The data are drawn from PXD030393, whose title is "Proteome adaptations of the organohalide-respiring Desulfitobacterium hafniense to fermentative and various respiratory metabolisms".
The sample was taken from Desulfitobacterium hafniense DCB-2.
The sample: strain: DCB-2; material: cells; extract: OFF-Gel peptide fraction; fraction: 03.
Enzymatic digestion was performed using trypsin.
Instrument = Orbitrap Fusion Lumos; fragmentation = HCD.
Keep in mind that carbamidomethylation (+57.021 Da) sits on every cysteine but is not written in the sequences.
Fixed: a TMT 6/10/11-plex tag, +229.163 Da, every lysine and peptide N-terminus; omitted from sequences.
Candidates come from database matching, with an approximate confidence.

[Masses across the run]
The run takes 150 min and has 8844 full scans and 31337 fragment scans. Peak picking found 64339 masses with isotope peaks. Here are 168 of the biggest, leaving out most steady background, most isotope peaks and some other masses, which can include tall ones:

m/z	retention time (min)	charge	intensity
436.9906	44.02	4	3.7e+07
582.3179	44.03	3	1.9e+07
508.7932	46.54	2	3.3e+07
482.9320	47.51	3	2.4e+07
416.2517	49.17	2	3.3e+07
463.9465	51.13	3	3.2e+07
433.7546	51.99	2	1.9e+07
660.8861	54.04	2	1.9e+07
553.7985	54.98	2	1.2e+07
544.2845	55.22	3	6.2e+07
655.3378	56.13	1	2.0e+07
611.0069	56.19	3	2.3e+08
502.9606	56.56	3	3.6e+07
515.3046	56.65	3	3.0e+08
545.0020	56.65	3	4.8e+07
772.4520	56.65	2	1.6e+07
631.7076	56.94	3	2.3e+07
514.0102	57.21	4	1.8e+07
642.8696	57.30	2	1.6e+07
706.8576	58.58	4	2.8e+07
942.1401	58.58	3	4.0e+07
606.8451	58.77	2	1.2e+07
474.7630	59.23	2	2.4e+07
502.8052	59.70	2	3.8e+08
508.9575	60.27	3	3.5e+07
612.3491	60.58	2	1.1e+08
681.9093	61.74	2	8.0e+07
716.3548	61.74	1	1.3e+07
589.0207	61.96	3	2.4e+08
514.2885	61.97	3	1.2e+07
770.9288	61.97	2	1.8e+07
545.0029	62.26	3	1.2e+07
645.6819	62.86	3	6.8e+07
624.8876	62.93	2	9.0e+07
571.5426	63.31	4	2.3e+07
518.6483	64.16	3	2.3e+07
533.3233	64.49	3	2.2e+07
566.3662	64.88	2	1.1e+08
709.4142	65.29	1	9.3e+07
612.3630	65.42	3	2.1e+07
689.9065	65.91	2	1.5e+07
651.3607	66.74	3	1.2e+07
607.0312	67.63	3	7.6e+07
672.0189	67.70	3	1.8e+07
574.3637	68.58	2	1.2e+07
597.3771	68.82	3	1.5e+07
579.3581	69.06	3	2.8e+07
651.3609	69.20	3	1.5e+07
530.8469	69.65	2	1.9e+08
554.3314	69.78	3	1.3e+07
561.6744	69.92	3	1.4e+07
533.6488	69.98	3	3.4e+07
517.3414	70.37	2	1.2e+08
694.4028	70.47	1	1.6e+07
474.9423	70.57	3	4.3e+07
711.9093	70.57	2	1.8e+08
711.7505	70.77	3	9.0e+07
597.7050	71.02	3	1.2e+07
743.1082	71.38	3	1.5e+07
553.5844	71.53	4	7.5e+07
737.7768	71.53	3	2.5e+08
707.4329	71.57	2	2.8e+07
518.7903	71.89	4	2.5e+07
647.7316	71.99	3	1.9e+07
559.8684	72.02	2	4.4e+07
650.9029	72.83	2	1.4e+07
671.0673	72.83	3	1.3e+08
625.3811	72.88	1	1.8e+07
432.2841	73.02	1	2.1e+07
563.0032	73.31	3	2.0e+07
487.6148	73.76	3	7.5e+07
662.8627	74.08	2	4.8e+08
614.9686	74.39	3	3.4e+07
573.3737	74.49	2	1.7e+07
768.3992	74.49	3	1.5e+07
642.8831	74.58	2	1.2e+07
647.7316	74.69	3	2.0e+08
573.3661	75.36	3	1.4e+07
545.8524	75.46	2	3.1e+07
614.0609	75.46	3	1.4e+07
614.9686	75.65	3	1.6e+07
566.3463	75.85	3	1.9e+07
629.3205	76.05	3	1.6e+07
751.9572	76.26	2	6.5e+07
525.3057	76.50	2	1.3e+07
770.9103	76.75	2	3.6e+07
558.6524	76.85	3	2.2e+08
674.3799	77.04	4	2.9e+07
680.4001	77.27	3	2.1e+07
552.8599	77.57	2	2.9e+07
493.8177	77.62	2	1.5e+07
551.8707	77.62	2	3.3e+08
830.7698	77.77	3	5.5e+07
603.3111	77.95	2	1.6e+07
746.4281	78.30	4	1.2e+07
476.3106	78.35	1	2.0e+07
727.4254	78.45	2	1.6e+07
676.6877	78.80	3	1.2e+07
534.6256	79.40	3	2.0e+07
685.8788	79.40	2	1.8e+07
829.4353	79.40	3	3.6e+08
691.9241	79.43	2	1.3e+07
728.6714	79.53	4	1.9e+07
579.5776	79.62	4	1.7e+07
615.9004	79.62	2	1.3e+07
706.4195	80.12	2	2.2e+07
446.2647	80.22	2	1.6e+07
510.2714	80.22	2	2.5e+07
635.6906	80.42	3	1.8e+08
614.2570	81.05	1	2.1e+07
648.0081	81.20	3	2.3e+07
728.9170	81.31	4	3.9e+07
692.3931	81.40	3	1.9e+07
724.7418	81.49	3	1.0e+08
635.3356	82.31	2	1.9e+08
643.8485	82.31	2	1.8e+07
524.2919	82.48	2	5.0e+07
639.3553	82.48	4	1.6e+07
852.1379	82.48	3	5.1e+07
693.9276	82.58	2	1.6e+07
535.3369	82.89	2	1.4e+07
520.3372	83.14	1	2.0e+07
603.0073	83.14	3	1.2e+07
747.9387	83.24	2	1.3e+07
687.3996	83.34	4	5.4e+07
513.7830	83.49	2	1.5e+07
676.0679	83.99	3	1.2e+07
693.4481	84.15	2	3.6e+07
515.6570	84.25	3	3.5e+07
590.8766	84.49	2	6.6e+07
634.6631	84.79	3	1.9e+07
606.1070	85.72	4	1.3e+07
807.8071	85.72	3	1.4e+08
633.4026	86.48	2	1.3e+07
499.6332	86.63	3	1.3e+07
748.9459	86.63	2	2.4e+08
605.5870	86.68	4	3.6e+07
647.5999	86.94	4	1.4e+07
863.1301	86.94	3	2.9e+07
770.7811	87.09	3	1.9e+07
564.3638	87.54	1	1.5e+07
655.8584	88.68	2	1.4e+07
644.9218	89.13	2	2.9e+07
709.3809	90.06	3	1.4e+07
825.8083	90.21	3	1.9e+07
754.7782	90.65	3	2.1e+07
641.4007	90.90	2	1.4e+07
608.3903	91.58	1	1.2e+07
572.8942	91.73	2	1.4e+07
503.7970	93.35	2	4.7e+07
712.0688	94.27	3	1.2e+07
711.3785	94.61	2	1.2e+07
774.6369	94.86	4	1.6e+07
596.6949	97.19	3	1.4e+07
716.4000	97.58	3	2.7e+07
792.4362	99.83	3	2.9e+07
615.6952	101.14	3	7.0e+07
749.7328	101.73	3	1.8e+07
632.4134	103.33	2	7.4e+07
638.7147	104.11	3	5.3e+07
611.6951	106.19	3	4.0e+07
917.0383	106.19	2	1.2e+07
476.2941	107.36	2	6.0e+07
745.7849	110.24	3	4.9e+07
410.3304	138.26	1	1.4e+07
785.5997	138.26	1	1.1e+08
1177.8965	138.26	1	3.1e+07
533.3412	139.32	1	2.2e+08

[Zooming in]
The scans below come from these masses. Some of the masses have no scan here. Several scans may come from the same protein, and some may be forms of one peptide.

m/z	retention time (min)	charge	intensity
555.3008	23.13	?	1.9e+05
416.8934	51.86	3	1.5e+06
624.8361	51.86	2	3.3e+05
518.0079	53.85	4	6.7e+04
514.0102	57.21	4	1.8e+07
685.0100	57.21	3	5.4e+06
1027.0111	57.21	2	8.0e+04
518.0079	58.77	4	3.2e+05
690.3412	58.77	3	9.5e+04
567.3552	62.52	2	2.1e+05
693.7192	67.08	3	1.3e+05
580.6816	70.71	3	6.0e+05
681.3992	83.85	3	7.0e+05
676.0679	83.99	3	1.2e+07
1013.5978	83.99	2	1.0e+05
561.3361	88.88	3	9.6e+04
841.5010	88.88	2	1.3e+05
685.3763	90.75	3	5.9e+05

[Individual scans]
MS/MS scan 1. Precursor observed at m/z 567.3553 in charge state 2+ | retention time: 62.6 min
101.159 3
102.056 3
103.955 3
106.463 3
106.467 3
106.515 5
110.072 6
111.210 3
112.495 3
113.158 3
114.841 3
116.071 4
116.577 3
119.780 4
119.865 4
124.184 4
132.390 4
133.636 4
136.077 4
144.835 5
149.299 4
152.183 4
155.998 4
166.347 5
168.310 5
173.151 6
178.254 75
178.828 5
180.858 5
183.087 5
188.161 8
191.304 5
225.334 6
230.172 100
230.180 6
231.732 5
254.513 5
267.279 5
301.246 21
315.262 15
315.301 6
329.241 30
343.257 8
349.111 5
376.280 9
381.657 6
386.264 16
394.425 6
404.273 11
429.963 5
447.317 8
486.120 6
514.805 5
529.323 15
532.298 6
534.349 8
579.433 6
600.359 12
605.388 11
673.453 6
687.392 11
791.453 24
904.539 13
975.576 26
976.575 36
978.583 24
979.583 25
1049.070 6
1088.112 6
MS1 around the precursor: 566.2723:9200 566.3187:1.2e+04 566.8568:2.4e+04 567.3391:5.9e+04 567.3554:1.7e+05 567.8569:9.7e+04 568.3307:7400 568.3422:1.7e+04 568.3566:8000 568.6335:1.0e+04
Peak assignments: 376.280 y1 +K, 447.317 y2 +A, 534.349 y3 +S, 605.388 y4 +A, 791.453 y6 +GE, 343.257 b1 +L, 529.323 b3 +GE, 600.359 b4 +A, 687.392 b5 +S, 315.262 a1, 102.056 imm. E, 230.172 intact tag
Peptide: LGEASAK (55%)

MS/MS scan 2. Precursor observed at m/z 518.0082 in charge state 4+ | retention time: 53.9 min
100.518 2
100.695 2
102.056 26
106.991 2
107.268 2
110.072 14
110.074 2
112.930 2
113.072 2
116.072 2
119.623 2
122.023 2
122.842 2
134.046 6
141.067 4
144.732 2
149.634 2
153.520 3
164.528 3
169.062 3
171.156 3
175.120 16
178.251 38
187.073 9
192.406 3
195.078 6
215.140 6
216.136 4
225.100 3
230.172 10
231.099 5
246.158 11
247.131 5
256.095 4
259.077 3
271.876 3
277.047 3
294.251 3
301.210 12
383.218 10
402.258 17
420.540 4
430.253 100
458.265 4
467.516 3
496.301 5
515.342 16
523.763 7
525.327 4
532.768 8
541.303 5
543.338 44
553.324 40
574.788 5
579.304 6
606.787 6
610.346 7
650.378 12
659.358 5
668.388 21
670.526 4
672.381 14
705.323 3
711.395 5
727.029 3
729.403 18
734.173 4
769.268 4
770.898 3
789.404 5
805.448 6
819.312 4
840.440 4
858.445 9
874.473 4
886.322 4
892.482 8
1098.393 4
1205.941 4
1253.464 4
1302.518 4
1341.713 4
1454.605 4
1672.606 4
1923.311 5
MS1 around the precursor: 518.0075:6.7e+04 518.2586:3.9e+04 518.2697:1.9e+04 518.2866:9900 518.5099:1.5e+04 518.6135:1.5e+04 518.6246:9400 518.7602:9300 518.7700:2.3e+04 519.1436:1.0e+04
Peak assignments: no assignments
Peptide: no confident match

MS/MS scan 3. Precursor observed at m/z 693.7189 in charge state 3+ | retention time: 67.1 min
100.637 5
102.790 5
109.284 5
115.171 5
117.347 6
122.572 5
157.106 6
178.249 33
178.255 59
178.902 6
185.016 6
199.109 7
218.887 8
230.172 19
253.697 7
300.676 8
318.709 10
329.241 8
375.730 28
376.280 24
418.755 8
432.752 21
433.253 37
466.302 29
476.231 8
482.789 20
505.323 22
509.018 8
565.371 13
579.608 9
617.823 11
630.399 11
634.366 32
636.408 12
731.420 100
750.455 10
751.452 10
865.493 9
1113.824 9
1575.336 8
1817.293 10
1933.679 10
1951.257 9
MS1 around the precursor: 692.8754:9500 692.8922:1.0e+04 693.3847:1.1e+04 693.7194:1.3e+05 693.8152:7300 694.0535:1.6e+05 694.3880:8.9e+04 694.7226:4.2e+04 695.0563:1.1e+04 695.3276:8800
Peak assignments: 376.280 y1 +K, 505.323 y2 +E, 634.366 y3 +E, 731.420 y4 +P, 329.241 b1 +V, 466.302 b2 +H, 565.371 b3 +V, 636.408 b4 +A, 318.709 b4++, 750.455 b5 +N, 375.730 b5++, 432.752 b6++ +N, 230.172 intact tag
Peptide: VHVANNVGDNVPEEK (99%)

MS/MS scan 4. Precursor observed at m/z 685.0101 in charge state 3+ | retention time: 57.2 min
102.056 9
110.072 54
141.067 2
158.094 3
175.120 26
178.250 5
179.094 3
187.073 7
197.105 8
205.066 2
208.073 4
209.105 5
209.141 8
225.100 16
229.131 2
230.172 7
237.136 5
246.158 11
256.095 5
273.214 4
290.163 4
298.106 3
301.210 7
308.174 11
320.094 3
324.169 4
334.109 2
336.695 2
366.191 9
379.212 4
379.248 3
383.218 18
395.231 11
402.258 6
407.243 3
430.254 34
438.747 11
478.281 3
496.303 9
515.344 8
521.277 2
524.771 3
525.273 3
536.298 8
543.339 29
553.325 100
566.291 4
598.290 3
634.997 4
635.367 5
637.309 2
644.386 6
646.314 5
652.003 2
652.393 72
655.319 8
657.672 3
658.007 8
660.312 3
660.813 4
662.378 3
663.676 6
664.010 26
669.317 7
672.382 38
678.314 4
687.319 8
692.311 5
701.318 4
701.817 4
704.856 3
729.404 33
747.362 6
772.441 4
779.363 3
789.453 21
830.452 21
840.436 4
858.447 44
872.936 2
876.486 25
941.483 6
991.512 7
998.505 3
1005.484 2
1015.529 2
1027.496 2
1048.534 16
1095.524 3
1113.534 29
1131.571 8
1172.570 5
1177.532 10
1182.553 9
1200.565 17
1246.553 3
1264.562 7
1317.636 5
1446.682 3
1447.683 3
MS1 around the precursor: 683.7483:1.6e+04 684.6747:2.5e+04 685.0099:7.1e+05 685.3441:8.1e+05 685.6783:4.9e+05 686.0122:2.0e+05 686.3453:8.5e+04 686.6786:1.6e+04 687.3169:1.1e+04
Peak assignments: 175.120 y1 +R, 246.158 y2 +A, 383.218 y3 +H, 496.303 y4 +L, 553.325 y5 +G, 652.393 y6 +V, 789.453 y7 +H, 395.231 y7++, 876.486 y8 +S, 438.747 y8++, 991.512 y9 +D, 1048.534 y10 +G, 524.771 y10++, 598.290 y11++ +M(+15.99), 301.210 b1 +A, 430.254 b2 +E, 543.339 b3 +I, 672.382 b4 +E, 729.404 b5 +G, 858.447 b6 +E, 1005.484 b7 +M(+15.99), 1177.532 b9 +GD, 1264.562 b10 +S, 701.318 b11++ +H, 779.363 b13++ +VG, 158.094 y1-NH3, 229.131 y2-NH3, 366.191 y3-NH3, 536.298 y5-NH3, 635.367 y6-NH3, 1131.571 y11-CH4SO, 566.291 y11-CH4SO++, 1317.636 y13-CH4SO, 1446.682 y14-CH4SO, 840.436 b6-H2O, 941.483 b7-CH4SO, 998.505 b8-CH4SO, 1113.534 b9-CH4SO, 1200.565 b10-CH4SO, 1246.553 b10-H2O, 692.311 b11-H2O++, 273.214 a1, 402.258 a2, 515.344 a3, 644.386 a4, 830.452 a6, 663.676 p-CH4SO+++, 187.073 int EG, 197.105 int SH-CO, 205.066 int M(+15.99)G, 209.105 int HA, 209.141 int HV-CO, 225.100 int SH, 237.136 int HV, 308.174 int GLH, 320.094 int M(+15.99)GD, 324.169 int SHV, 334.109 int GEM(+15.99), 379.212 int GLHA, 407.243 int HVGL, 102.056 imm. E, 110.072 imm. H, 230.172 intact tag, 525.273 y10++ M+1, 701.817 b11++ M+1, 1447.683 y14-CH4SO M+1
Peptide: AEIEGEM(+15.99)GDSHVGLHAR (99%)

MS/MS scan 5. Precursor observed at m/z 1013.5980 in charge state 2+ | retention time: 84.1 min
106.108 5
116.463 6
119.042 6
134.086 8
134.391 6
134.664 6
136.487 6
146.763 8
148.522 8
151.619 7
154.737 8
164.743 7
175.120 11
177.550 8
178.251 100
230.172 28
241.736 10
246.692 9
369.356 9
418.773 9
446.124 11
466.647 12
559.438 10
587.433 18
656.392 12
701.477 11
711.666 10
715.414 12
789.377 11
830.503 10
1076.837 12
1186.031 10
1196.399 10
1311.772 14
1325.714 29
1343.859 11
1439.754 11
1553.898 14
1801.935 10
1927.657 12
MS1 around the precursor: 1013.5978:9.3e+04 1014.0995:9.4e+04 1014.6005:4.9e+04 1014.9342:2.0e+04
Peak assignments: 175.120 y1 +R, 715.414 y6, 1325.714 y12, 1439.754 y13 +N, 587.433 b1 +K, 701.477 b2 +N, 1311.772 b8, 656.392 b8++, 1553.898 b10 +IE, 559.438 a1, 230.172 intact tag
Peptide: KNPEIAAEIEQGIR (90%)

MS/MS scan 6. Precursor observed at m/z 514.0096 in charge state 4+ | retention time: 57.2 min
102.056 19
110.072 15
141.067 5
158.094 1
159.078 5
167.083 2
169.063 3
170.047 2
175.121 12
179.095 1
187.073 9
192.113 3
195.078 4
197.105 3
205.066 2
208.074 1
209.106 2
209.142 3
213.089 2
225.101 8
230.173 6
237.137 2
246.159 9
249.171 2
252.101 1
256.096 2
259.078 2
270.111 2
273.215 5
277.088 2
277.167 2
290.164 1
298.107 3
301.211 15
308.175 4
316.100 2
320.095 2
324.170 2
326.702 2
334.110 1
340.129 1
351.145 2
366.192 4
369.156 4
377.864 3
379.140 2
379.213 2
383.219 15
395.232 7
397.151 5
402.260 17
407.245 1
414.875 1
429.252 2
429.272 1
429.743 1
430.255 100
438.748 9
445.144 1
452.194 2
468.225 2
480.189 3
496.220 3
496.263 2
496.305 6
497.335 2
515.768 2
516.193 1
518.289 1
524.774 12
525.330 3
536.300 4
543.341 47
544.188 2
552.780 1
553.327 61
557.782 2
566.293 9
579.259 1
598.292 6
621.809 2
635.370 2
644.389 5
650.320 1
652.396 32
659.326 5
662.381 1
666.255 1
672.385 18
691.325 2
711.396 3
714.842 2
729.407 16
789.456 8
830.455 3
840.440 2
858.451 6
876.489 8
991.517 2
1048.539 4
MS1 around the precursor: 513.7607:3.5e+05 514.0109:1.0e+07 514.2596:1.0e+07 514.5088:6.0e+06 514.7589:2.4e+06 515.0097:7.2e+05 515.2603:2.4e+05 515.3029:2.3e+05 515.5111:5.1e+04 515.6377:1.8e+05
The same neutral mass as scan 4, at another charge and at about the same time. Shared peaks include that scan's y7, y7++, y8, y8++, y9, y10, y10++ and y11++.
Peak assignments: 175.121 y1 +R, 246.159 y2 +A, 383.219 y3 +H, 192.113 y3++, 496.305 y4 +L, 553.327 y5 +G, 277.167 y5++, 652.396 y6 +V, 326.702 y6++, 789.456 y7 +H, 395.232 y7++, 876.489 y8 +S, 438.748 y8++, 991.517 y9 +D, 496.263 y9++, 1048.539 y10 +G, 524.774 y10++, 598.292 y11++ +M(+15.99), 691.325 y13++ +GE, 301.211 b1 +A, 430.255 b2 +E, 543.341 b3 +I, 672.385 b4 +E, 729.407 b5 +G, 858.451 b6 +E, 158.094 y1-NH3, 366.192 y3-NH3, 536.300 y5-NH3, 635.370 y6-NH3, 429.743 y8-H2O++, 515.768 y10-H2O++, 566.293 y11-CH4SO++, 659.326 y13-CH4SO++, 525.330 b3-H2O, 711.396 b5-H2O, 840.440 b6-H2O, 273.215 a1, 402.260 a2, 644.389 a4, 830.455 a6, 159.078 int EG-CO, 169.063 int EG-H2O, 187.073 int EG, 197.105 int SH-CO, 205.066 int M(+15.99)G, 209.106 int HA, 209.142 int HV-CO, 225.101 int SH, 237.137 int HV, 259.078 int EM(+15.99)-H2O, 277.088 int EM(+15.99), 308.175 int GLH, 316.100 int GEM(+15.99)-H2O, 320.095 int M(+15.99)GD, 324.170 int SHV, 334.110 int GEM(+15.99), 340.129 int DSH, 379.213 int GLHA, 397.151 int GDSH, 407.245 int HVGL, 102.056 imm. E, 110.072 imm. H, 230.173 intact tag
Peptide: AEIEGEM(+15.99)GDSHVGLHAR (99%)

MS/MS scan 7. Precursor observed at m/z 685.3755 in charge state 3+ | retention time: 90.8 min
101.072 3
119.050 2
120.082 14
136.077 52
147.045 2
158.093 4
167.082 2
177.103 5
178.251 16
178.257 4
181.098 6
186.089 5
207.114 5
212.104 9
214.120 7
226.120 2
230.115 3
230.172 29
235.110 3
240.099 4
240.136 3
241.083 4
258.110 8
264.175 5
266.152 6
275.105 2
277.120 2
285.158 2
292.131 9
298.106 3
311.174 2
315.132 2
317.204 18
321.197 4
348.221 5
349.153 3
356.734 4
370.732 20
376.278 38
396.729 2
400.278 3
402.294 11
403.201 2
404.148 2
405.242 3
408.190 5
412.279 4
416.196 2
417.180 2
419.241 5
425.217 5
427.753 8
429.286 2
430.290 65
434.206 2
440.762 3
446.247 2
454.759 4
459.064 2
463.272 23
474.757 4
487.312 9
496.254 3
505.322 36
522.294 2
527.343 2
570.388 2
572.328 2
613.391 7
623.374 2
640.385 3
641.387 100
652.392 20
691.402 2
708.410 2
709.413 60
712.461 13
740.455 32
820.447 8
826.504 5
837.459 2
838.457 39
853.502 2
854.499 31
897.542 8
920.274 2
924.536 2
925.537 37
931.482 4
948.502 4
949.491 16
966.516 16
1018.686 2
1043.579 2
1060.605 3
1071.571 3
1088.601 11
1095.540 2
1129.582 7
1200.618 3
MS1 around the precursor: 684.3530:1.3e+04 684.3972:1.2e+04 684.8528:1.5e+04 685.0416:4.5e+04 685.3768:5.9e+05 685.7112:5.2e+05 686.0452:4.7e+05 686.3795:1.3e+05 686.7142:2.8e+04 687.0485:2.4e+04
Peak assignments: 376.278 y1 +K, 505.322 y2 +E, 652.392 y3 +F, 709.413 y4 +G, 838.457 y5 +E, 966.516 y6 +Q, 1129.582 y7 +Y, 1200.618 y8 +A, 317.204 b1 +S, 430.290 b2 +L, 527.343 b3 +P, 641.387 b4 +N, 740.455 b5 +V, 854.499 b6 +N, 925.537 b7 +A, 1088.601 b8 +Y, 487.312 y2-H2O, 691.402 y4-H2O, 820.447 y5-H2O, 948.502 y6-H2O, 949.491 y6-NH3, 474.757 y6-H2O++, 412.279 b2-H2O, 623.374 b4-H2O, 1071.571 b8-NH3, 402.294 a2, 613.391 a4, 712.461 a5, 826.504 a6, 897.542 a7, 1060.605 a8, 158.093 int NA-CO, 186.089 int NA, 207.114 int AY-CO, 212.104 int PN, 214.120 int NV, 230.115 int QE-CO, 235.110 int AY, 240.099 int QE-H2O, 258.110 int QE, 277.120 int FE, 285.158 int VNA, 292.131 int YQ, 311.174 int PNV, 315.132 int QEG, 349.153 int NAY, 425.217 int PNVN, 496.254 int PNVNA, 101.072 imm. Q, 120.082 imm. F, 136.077 imm. Y, 230.172 intact tag
Peptide: SLPNVNAYQEGFEK (99%)

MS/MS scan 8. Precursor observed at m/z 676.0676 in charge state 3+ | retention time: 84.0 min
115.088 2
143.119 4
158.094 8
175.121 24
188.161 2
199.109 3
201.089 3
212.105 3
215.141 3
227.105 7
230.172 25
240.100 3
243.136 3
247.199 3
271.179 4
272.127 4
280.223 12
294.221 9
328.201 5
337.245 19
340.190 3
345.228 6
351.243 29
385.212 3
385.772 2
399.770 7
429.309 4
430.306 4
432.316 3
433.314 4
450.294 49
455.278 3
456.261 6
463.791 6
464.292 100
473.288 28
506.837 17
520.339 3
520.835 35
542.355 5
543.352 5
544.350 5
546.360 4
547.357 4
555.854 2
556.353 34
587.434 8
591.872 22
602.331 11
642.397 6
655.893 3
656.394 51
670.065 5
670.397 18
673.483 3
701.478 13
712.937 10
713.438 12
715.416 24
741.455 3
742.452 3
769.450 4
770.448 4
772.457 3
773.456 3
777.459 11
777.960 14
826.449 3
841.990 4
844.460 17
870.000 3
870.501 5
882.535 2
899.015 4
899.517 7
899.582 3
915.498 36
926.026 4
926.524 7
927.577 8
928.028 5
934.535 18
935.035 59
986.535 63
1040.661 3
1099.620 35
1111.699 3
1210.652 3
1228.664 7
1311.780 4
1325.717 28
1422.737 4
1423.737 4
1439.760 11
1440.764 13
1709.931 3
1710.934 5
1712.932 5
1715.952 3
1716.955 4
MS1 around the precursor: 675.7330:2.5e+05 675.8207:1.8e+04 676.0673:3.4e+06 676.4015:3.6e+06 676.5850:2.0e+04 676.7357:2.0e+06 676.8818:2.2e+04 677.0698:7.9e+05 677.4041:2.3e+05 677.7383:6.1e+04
The same neutral mass as scan 5, at another charge and at about the same time. The peaks in common include that scan's b1, b2, b8, b8++, y1, y6, y12 and y13.
Peak assignments: 175.121 y1 +R, 345.228 y3 +GI, 473.288 y4 +Q, 602.331 y5 +E, 715.416 y6 +I, 844.460 y7 +E, 915.498 y8 +A, 986.535 y9 +A, 1099.620 y10 +I, 1228.664 y11 +E, 1325.717 y12 +P, 1439.760 y13 +N, 587.434 b1 +K, 294.221 b1++, 701.478 b2 +N, 351.243 b2++, 399.770 b3++ +P, 927.577 b4 +E, 464.292 b4++, 1040.661 b5 +I, 520.835 b5++, 1111.699 b6 +A, 556.353 b6++, 591.872 b7++ +A, 1311.780 b8 +E, 656.394 b8++, 712.937 b9++ +I, 777.459 b10++ +E, 870.000 b12++ +QG, 158.094 y1-NH3, 271.179 y2-NH3, 328.201 y3-NH3, 455.278 y4-H2O, 456.261 y4-NH3, 826.449 y7-H2O, 1210.652 y11-H2O, 1422.737 y13-NH3, 673.483 a2, 899.582 a4, 670.065 p-H2O+++, 670.397 p-NH3+++, 199.109 int PE-CO, 201.089 int AE, 212.105 int NP, 215.141 int EI-CO, 227.105 int PE, 243.136 int EI, 272.127 int AAE, 340.190 int PEI, 385.212 int EIAA, 230.172 intact tag, 713.438 b9++ M+1, 777.960 b10++ M+1, 870.501 b12++ M+1, 1423.737 y13-NH3 M+1, 1440.764 y13 M+1
Peptide: KNPEIAAEIEQGIR (99%)

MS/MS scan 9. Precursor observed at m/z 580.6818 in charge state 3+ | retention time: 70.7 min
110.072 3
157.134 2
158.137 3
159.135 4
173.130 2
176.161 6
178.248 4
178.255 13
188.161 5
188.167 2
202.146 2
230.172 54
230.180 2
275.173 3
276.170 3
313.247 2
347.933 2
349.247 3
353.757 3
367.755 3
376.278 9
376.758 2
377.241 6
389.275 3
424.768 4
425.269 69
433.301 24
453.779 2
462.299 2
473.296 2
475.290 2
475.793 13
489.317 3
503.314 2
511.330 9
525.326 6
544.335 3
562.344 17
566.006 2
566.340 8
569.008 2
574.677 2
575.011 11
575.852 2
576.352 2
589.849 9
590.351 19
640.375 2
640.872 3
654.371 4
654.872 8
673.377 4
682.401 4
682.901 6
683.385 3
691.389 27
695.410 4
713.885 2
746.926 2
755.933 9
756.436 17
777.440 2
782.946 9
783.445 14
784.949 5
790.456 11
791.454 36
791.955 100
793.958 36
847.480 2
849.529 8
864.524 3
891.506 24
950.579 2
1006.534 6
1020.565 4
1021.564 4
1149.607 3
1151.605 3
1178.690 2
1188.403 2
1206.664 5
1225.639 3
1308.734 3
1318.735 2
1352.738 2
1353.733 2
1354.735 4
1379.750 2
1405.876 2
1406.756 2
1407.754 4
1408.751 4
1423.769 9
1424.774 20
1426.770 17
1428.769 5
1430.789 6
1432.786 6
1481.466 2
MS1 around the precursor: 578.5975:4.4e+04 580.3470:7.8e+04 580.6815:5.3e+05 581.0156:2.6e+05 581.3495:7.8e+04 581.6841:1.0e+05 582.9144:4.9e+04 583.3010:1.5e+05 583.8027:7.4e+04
Peak assignments: 376.278 y1 +K, 433.301 y2 +G, 562.344 y3 +E, 691.389 y4 +E, 790.456 y5 +V, 891.506 y6 +T, 1006.534 y7 +D, 682.401 y8++ +K, 377.241 b1 +F, 367.755 b2++ +K, 849.529 b3 +D, 425.269 b3++, 950.579 b4 +T, 475.793 b4++, 525.326 b5++ +V, 1178.690 b6 +E, 589.849 b6++, 654.371 b7++ +E, 544.335 y3-H2O, 673.377 y4-H2O, 349.247 a1, 574.677 p-H2O+++, 575.011 p-NH3+++, 230.172 intact tag, 682.901 y8++ M+1
Peptide: FKDTVEEGK (99%)

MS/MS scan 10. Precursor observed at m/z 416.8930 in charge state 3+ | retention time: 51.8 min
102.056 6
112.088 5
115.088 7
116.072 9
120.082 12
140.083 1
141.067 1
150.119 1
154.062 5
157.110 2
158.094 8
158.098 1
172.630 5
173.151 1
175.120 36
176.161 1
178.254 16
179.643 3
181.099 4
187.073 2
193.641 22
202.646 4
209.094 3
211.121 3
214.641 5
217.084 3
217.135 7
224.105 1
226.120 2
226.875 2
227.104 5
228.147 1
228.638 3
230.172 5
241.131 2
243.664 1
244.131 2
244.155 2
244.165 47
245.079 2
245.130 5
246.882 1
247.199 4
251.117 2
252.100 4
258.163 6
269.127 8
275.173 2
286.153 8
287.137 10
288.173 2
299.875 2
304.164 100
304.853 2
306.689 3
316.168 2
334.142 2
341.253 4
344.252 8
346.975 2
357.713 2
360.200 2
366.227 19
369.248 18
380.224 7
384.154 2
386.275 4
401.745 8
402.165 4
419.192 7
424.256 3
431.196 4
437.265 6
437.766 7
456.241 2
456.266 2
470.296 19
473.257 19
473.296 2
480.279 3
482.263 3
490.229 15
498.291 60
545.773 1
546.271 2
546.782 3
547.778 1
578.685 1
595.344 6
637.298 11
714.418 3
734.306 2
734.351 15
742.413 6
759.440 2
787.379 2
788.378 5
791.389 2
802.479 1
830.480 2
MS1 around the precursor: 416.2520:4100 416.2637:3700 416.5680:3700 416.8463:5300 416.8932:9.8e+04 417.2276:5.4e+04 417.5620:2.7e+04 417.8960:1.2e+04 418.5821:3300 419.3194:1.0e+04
Peak assignments: 175.120 y1 +R, 304.164 y2 +E, 419.192 y3 +D, 490.229 y4 +A, 637.298 y5 +F, 734.351 y6 +P, 386.275 b1 +R, 193.641 b1++, 258.163 b2++ +E, 306.689 b3++ +P, 759.440 b4 +F, 380.224 b4++, 830.480 b5 +A, 473.257 b6++ +D, 157.110 y1-H2O, 158.094 y1-NH3, 286.153 y2-H2O, 287.137 y2-NH3, 402.165 y3-NH3, 498.291 b2-NH3, 595.344 b3-NH3, 742.413 b4-NH3, 802.479 a5, 187.073 int AD, 209.094 int EP-H2O, 217.084 int DE-CO, 217.135 int PF-CO, 227.104 int EP, 245.079 int DE, 245.130 int PF, 316.168 int PFA, 334.142 int FAD, 431.196 int PFAD, 102.056 imm. E, 112.088 imm. R-NH3, 120.082 imm. F, 230.172 intact tag
Peptide: REPFADER (99%)

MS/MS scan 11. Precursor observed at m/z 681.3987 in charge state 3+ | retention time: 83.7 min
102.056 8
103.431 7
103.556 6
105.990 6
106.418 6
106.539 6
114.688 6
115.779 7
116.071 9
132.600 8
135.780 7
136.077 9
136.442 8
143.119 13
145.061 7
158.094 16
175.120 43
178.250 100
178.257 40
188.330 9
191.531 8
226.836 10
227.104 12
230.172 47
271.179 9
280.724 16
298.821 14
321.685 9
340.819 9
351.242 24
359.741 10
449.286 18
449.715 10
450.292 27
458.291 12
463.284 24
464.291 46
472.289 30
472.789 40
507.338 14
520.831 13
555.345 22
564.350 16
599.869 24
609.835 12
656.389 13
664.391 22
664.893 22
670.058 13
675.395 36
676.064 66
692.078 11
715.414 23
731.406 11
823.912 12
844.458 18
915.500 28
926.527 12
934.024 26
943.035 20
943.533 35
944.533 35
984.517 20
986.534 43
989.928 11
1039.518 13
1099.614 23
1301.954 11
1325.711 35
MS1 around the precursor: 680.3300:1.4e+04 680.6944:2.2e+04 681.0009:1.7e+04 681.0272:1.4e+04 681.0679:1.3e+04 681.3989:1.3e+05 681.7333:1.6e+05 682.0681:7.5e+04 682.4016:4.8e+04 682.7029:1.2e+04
Compared with scan 5, this peptide measures about 15.99 Da heavier. Shared peaks include that scan's y1 and y6. Moved by the same mass, divided by the ion's charge: that scan's b8++ to 664.391.
Peak assignments: 175.120 y1 +R, 715.414 y6, 844.458 y7 +E, 915.500 y8 +A, 986.534 y9 +A, 1099.614 y10 +I, 351.242 b2++ +KN, 472.289 b4++ +P(+15.99)E, 564.350 b6++ +IA, 599.869 b7++ +A, 664.391 b8++ +E, 158.094 y1-NH3, 271.179 y2-NH3, 463.284 b4-H2O++, 555.345 b6-H2O++, 675.395 p-H2O+++, 102.056 imm. E, 230.172 intact tag, 664.893 b8++ M+1
Peptide: KNP(+15.99)EIAAEIEQGIR (70%)

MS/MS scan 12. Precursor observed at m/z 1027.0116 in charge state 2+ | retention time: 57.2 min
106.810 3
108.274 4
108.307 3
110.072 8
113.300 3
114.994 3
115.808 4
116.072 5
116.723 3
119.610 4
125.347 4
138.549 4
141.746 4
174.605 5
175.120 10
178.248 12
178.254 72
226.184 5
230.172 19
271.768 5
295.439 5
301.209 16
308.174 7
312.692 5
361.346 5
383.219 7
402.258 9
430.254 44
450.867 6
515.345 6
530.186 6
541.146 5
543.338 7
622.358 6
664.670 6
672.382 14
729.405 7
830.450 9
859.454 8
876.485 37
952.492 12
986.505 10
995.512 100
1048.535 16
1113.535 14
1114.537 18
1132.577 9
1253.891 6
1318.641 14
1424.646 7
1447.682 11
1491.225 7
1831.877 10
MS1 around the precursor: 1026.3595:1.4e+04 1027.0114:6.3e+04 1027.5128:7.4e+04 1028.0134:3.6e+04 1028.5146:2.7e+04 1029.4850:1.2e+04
The same neutral mass as scan 4, at another charge and at about the same time. Recurring here: scan 4's b2, b3, b4, b5, y1, y3, y8 and y10.
Peak assignments: 175.120 y1 +R, 383.219 y3 +HA, 876.485 y8, 1048.535 y10 +GD, 301.209 b1 +A, 430.254 b2 +E, 543.338 b3 +I, 672.382 b4 +E, 729.405 b5 +G, 859.454 y8-NH3, 1113.535 b9-CH4SO, 402.258 a2, 515.345 a3, 308.174 int GLH, 110.072 imm. H, 230.172 intact tag, 1114.537 b9-CH4SO M+1
Peptide: AEIEGEM(+15.99)GDSHVGLHAR (99%)

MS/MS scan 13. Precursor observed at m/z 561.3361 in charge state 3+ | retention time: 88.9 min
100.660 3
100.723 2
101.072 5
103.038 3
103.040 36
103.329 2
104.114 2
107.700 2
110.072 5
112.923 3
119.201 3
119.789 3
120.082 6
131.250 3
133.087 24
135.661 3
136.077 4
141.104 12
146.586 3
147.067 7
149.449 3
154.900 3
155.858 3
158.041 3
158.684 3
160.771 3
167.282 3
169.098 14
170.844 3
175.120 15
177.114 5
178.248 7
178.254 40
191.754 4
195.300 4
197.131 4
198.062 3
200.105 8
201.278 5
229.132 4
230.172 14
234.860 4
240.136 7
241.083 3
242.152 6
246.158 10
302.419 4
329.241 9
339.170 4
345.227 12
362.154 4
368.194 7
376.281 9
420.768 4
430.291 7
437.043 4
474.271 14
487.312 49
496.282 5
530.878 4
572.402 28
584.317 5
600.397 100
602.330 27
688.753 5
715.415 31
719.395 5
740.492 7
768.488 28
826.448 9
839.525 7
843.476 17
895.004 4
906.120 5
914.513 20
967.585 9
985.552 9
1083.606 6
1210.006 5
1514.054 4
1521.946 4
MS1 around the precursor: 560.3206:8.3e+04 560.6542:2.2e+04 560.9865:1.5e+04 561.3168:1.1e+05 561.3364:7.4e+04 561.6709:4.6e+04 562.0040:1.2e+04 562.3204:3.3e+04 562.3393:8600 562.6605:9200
Peak assignments: 175.120 y1 +R, 246.158 y2 +A, 345.227 y3 +V, 474.271 y4 +E, 602.330 y5 +Q, 715.415 y6 +I, 843.476 y7 +Q, 914.513 y8 +A, 985.552 y9 +A, 329.241 b1 +V, 430.291 b2 +T, 487.312 b3 +G, 600.397 b4 +L, 768.488 b6 +PA, 839.525 b7 +A, 967.585 b8 +Q, 229.132 y2-NH3, 584.317 y5-H2O, 826.448 y7-NH3, 572.402 a4, 740.492 a6, 141.104 int PA-CO, 169.098 int PA, 200.105 int AQ, 240.136 int PAA, 242.152 int QI, 368.194 int PAAQ, 101.072 imm. Q, 230.172 intact tag
Peptide: VTGLPAAQIQEVAR (99%)

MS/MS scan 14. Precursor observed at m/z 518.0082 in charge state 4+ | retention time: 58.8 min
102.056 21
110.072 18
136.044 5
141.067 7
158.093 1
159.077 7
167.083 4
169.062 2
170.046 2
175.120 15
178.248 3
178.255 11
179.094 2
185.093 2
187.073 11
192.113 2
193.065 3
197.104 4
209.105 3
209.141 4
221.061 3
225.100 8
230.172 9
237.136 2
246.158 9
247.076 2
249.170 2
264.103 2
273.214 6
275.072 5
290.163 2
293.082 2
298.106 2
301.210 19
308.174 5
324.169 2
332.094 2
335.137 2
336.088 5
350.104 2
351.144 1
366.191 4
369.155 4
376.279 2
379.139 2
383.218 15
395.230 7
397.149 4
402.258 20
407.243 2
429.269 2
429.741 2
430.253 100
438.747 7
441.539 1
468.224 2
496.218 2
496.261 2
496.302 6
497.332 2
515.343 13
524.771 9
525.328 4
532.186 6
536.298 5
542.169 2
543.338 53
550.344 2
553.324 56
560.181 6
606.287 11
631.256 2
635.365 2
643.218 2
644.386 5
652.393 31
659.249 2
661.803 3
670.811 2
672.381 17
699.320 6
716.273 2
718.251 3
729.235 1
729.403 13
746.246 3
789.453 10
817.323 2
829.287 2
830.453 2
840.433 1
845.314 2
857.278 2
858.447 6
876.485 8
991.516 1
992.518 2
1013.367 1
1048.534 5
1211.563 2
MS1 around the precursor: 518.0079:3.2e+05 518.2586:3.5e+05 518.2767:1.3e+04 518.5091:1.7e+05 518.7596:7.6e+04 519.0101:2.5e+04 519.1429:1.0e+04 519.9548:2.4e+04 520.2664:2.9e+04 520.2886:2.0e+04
Against scan 6, the neutral mass is about 15.99 Da heavier. The peaks in common include scan 6's y7, y7++, y8, y8++, y9, y9++, y10 and y10++. Moved by the same mass, divided by the ion's charge: scan 6's y11++ to 606.287, y13++ to 699.320.
Peak assignments: 175.120 y1 +R, 246.158 y2 +A, 383.218 y3 +H, 192.113 y3++, 496.302 y4 +L, 553.324 y5 +G, 652.393 y6 +V, 789.453 y7 +H, 395.230 y7++, 876.485 y8 +S, 438.747 y8++, 991.516 y9 +D, 496.261 y9++, 1048.534 y10 +G, 524.771 y10++, 1211.563 y11 +M(+31.99), 606.287 y11++, 670.811 y12++ +E, 699.320 y13++ +G, 301.210 b1 +A, 430.253 b2 +E, 543.338 b3 +I, 672.381 b4 +E, 729.403 b5 +G, 858.447 b6 +E, 158.093 y1-NH3, 366.191 y3-NH3, 536.298 y5-NH3, 635.365 y6-NH3, 429.741 y8-H2O++, 661.803 y12-H2O++, 525.328 b3-H2O, 840.433 b6-H2O, 273.214 a1, 402.258 a2, 515.343 a3, 644.386 a4, 830.453 a6, 159.077 int EG-CO, 169.062 int EG-H2O, 187.073 int EG, 193.065 int M(+31.99)G-CO, 197.104 int SH-CO, 209.105 int HA, 209.141 int HV-CO, 221.061 int M(+31.99)G, 225.100 int SH, 237.136 int HV, 275.072 int EM(+31.99)-H2O, 293.082 int EM(+31.99), 308.174 int GLH, 324.169 int SHV, 332.094 int GEM(+31.99)-H2O, 336.088 int M(+31.99)GD, 350.104 int GEM(+31.99), 397.149 int GDSH, 407.243 int HVGL, 102.056 imm. E, 110.072 imm. H, 230.172 intact tag, 992.518 y9 M+1
Peptide: AEIEGEM(+31.99)GDSHVGLHAR (90%)

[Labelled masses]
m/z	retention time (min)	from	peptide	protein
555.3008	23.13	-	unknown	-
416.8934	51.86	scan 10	REPFADER	dTDP-4-dehydrorhamnose 3,5-epimerase (B8FTT7)
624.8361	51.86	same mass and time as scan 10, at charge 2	REPFADER	dTDP-4-dehydrorhamnose 3,5-epimerase (B8FTT7)
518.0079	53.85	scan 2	unknown	-
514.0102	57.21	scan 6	AEIEGEM(+15.99)GDSHVGLHAR	recA
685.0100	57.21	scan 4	AEIEGEM(+15.99)GDSHVGLHAR	recA
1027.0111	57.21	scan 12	AEIEGEM(+15.99)GDSHVGLHAR	recA
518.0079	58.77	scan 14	AEIEGEM(+31.99)GDSHVGLHAR	recA
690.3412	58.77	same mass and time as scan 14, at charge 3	AEIEGEM(+31.99)GDSHVGLHAR	recA
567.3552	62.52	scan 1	LGEASAK (uncertain)	recA, if the peptide is right
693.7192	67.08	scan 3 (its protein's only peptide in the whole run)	VHVANNVGDNVPEEK	3-hydroxyacyl-CoA dehydrogenase NAD-binding (B8FWN5) (rests on one peptide)
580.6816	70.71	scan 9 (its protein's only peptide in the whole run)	FKDTVEEGK	Uncharacterized protein (B8FW20) (rests on one peptide)
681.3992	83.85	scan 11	KNP(+15.99)EIAAEIEQGIR (uncertain)	recA, if the peptide is right
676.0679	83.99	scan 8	KNPEIAAEIEQGIR	recA
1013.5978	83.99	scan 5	KNPEIAAEIEQGIR	recA
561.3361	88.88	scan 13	VTGLPAAQIQEVAR	napA
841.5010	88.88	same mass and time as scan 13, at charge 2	VTGLPAAQIQEVAR	napA
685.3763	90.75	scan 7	SLPNVNAYQEGFEK	napA

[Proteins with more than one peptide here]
- Scans 4, 5, 6, 8, 12 and 14: 2 peptides of Protein RecA (recA, B8G068). These scans cover residues 154-170 and 312-325 of its 346 residues. Scans 1 and 11 may belong here too.
- Scans 7 and 13: 2 peptides of Nitrate reductase (napA, B8G227). These scans cover residues 321-334 and 463-476 of its 758 residues.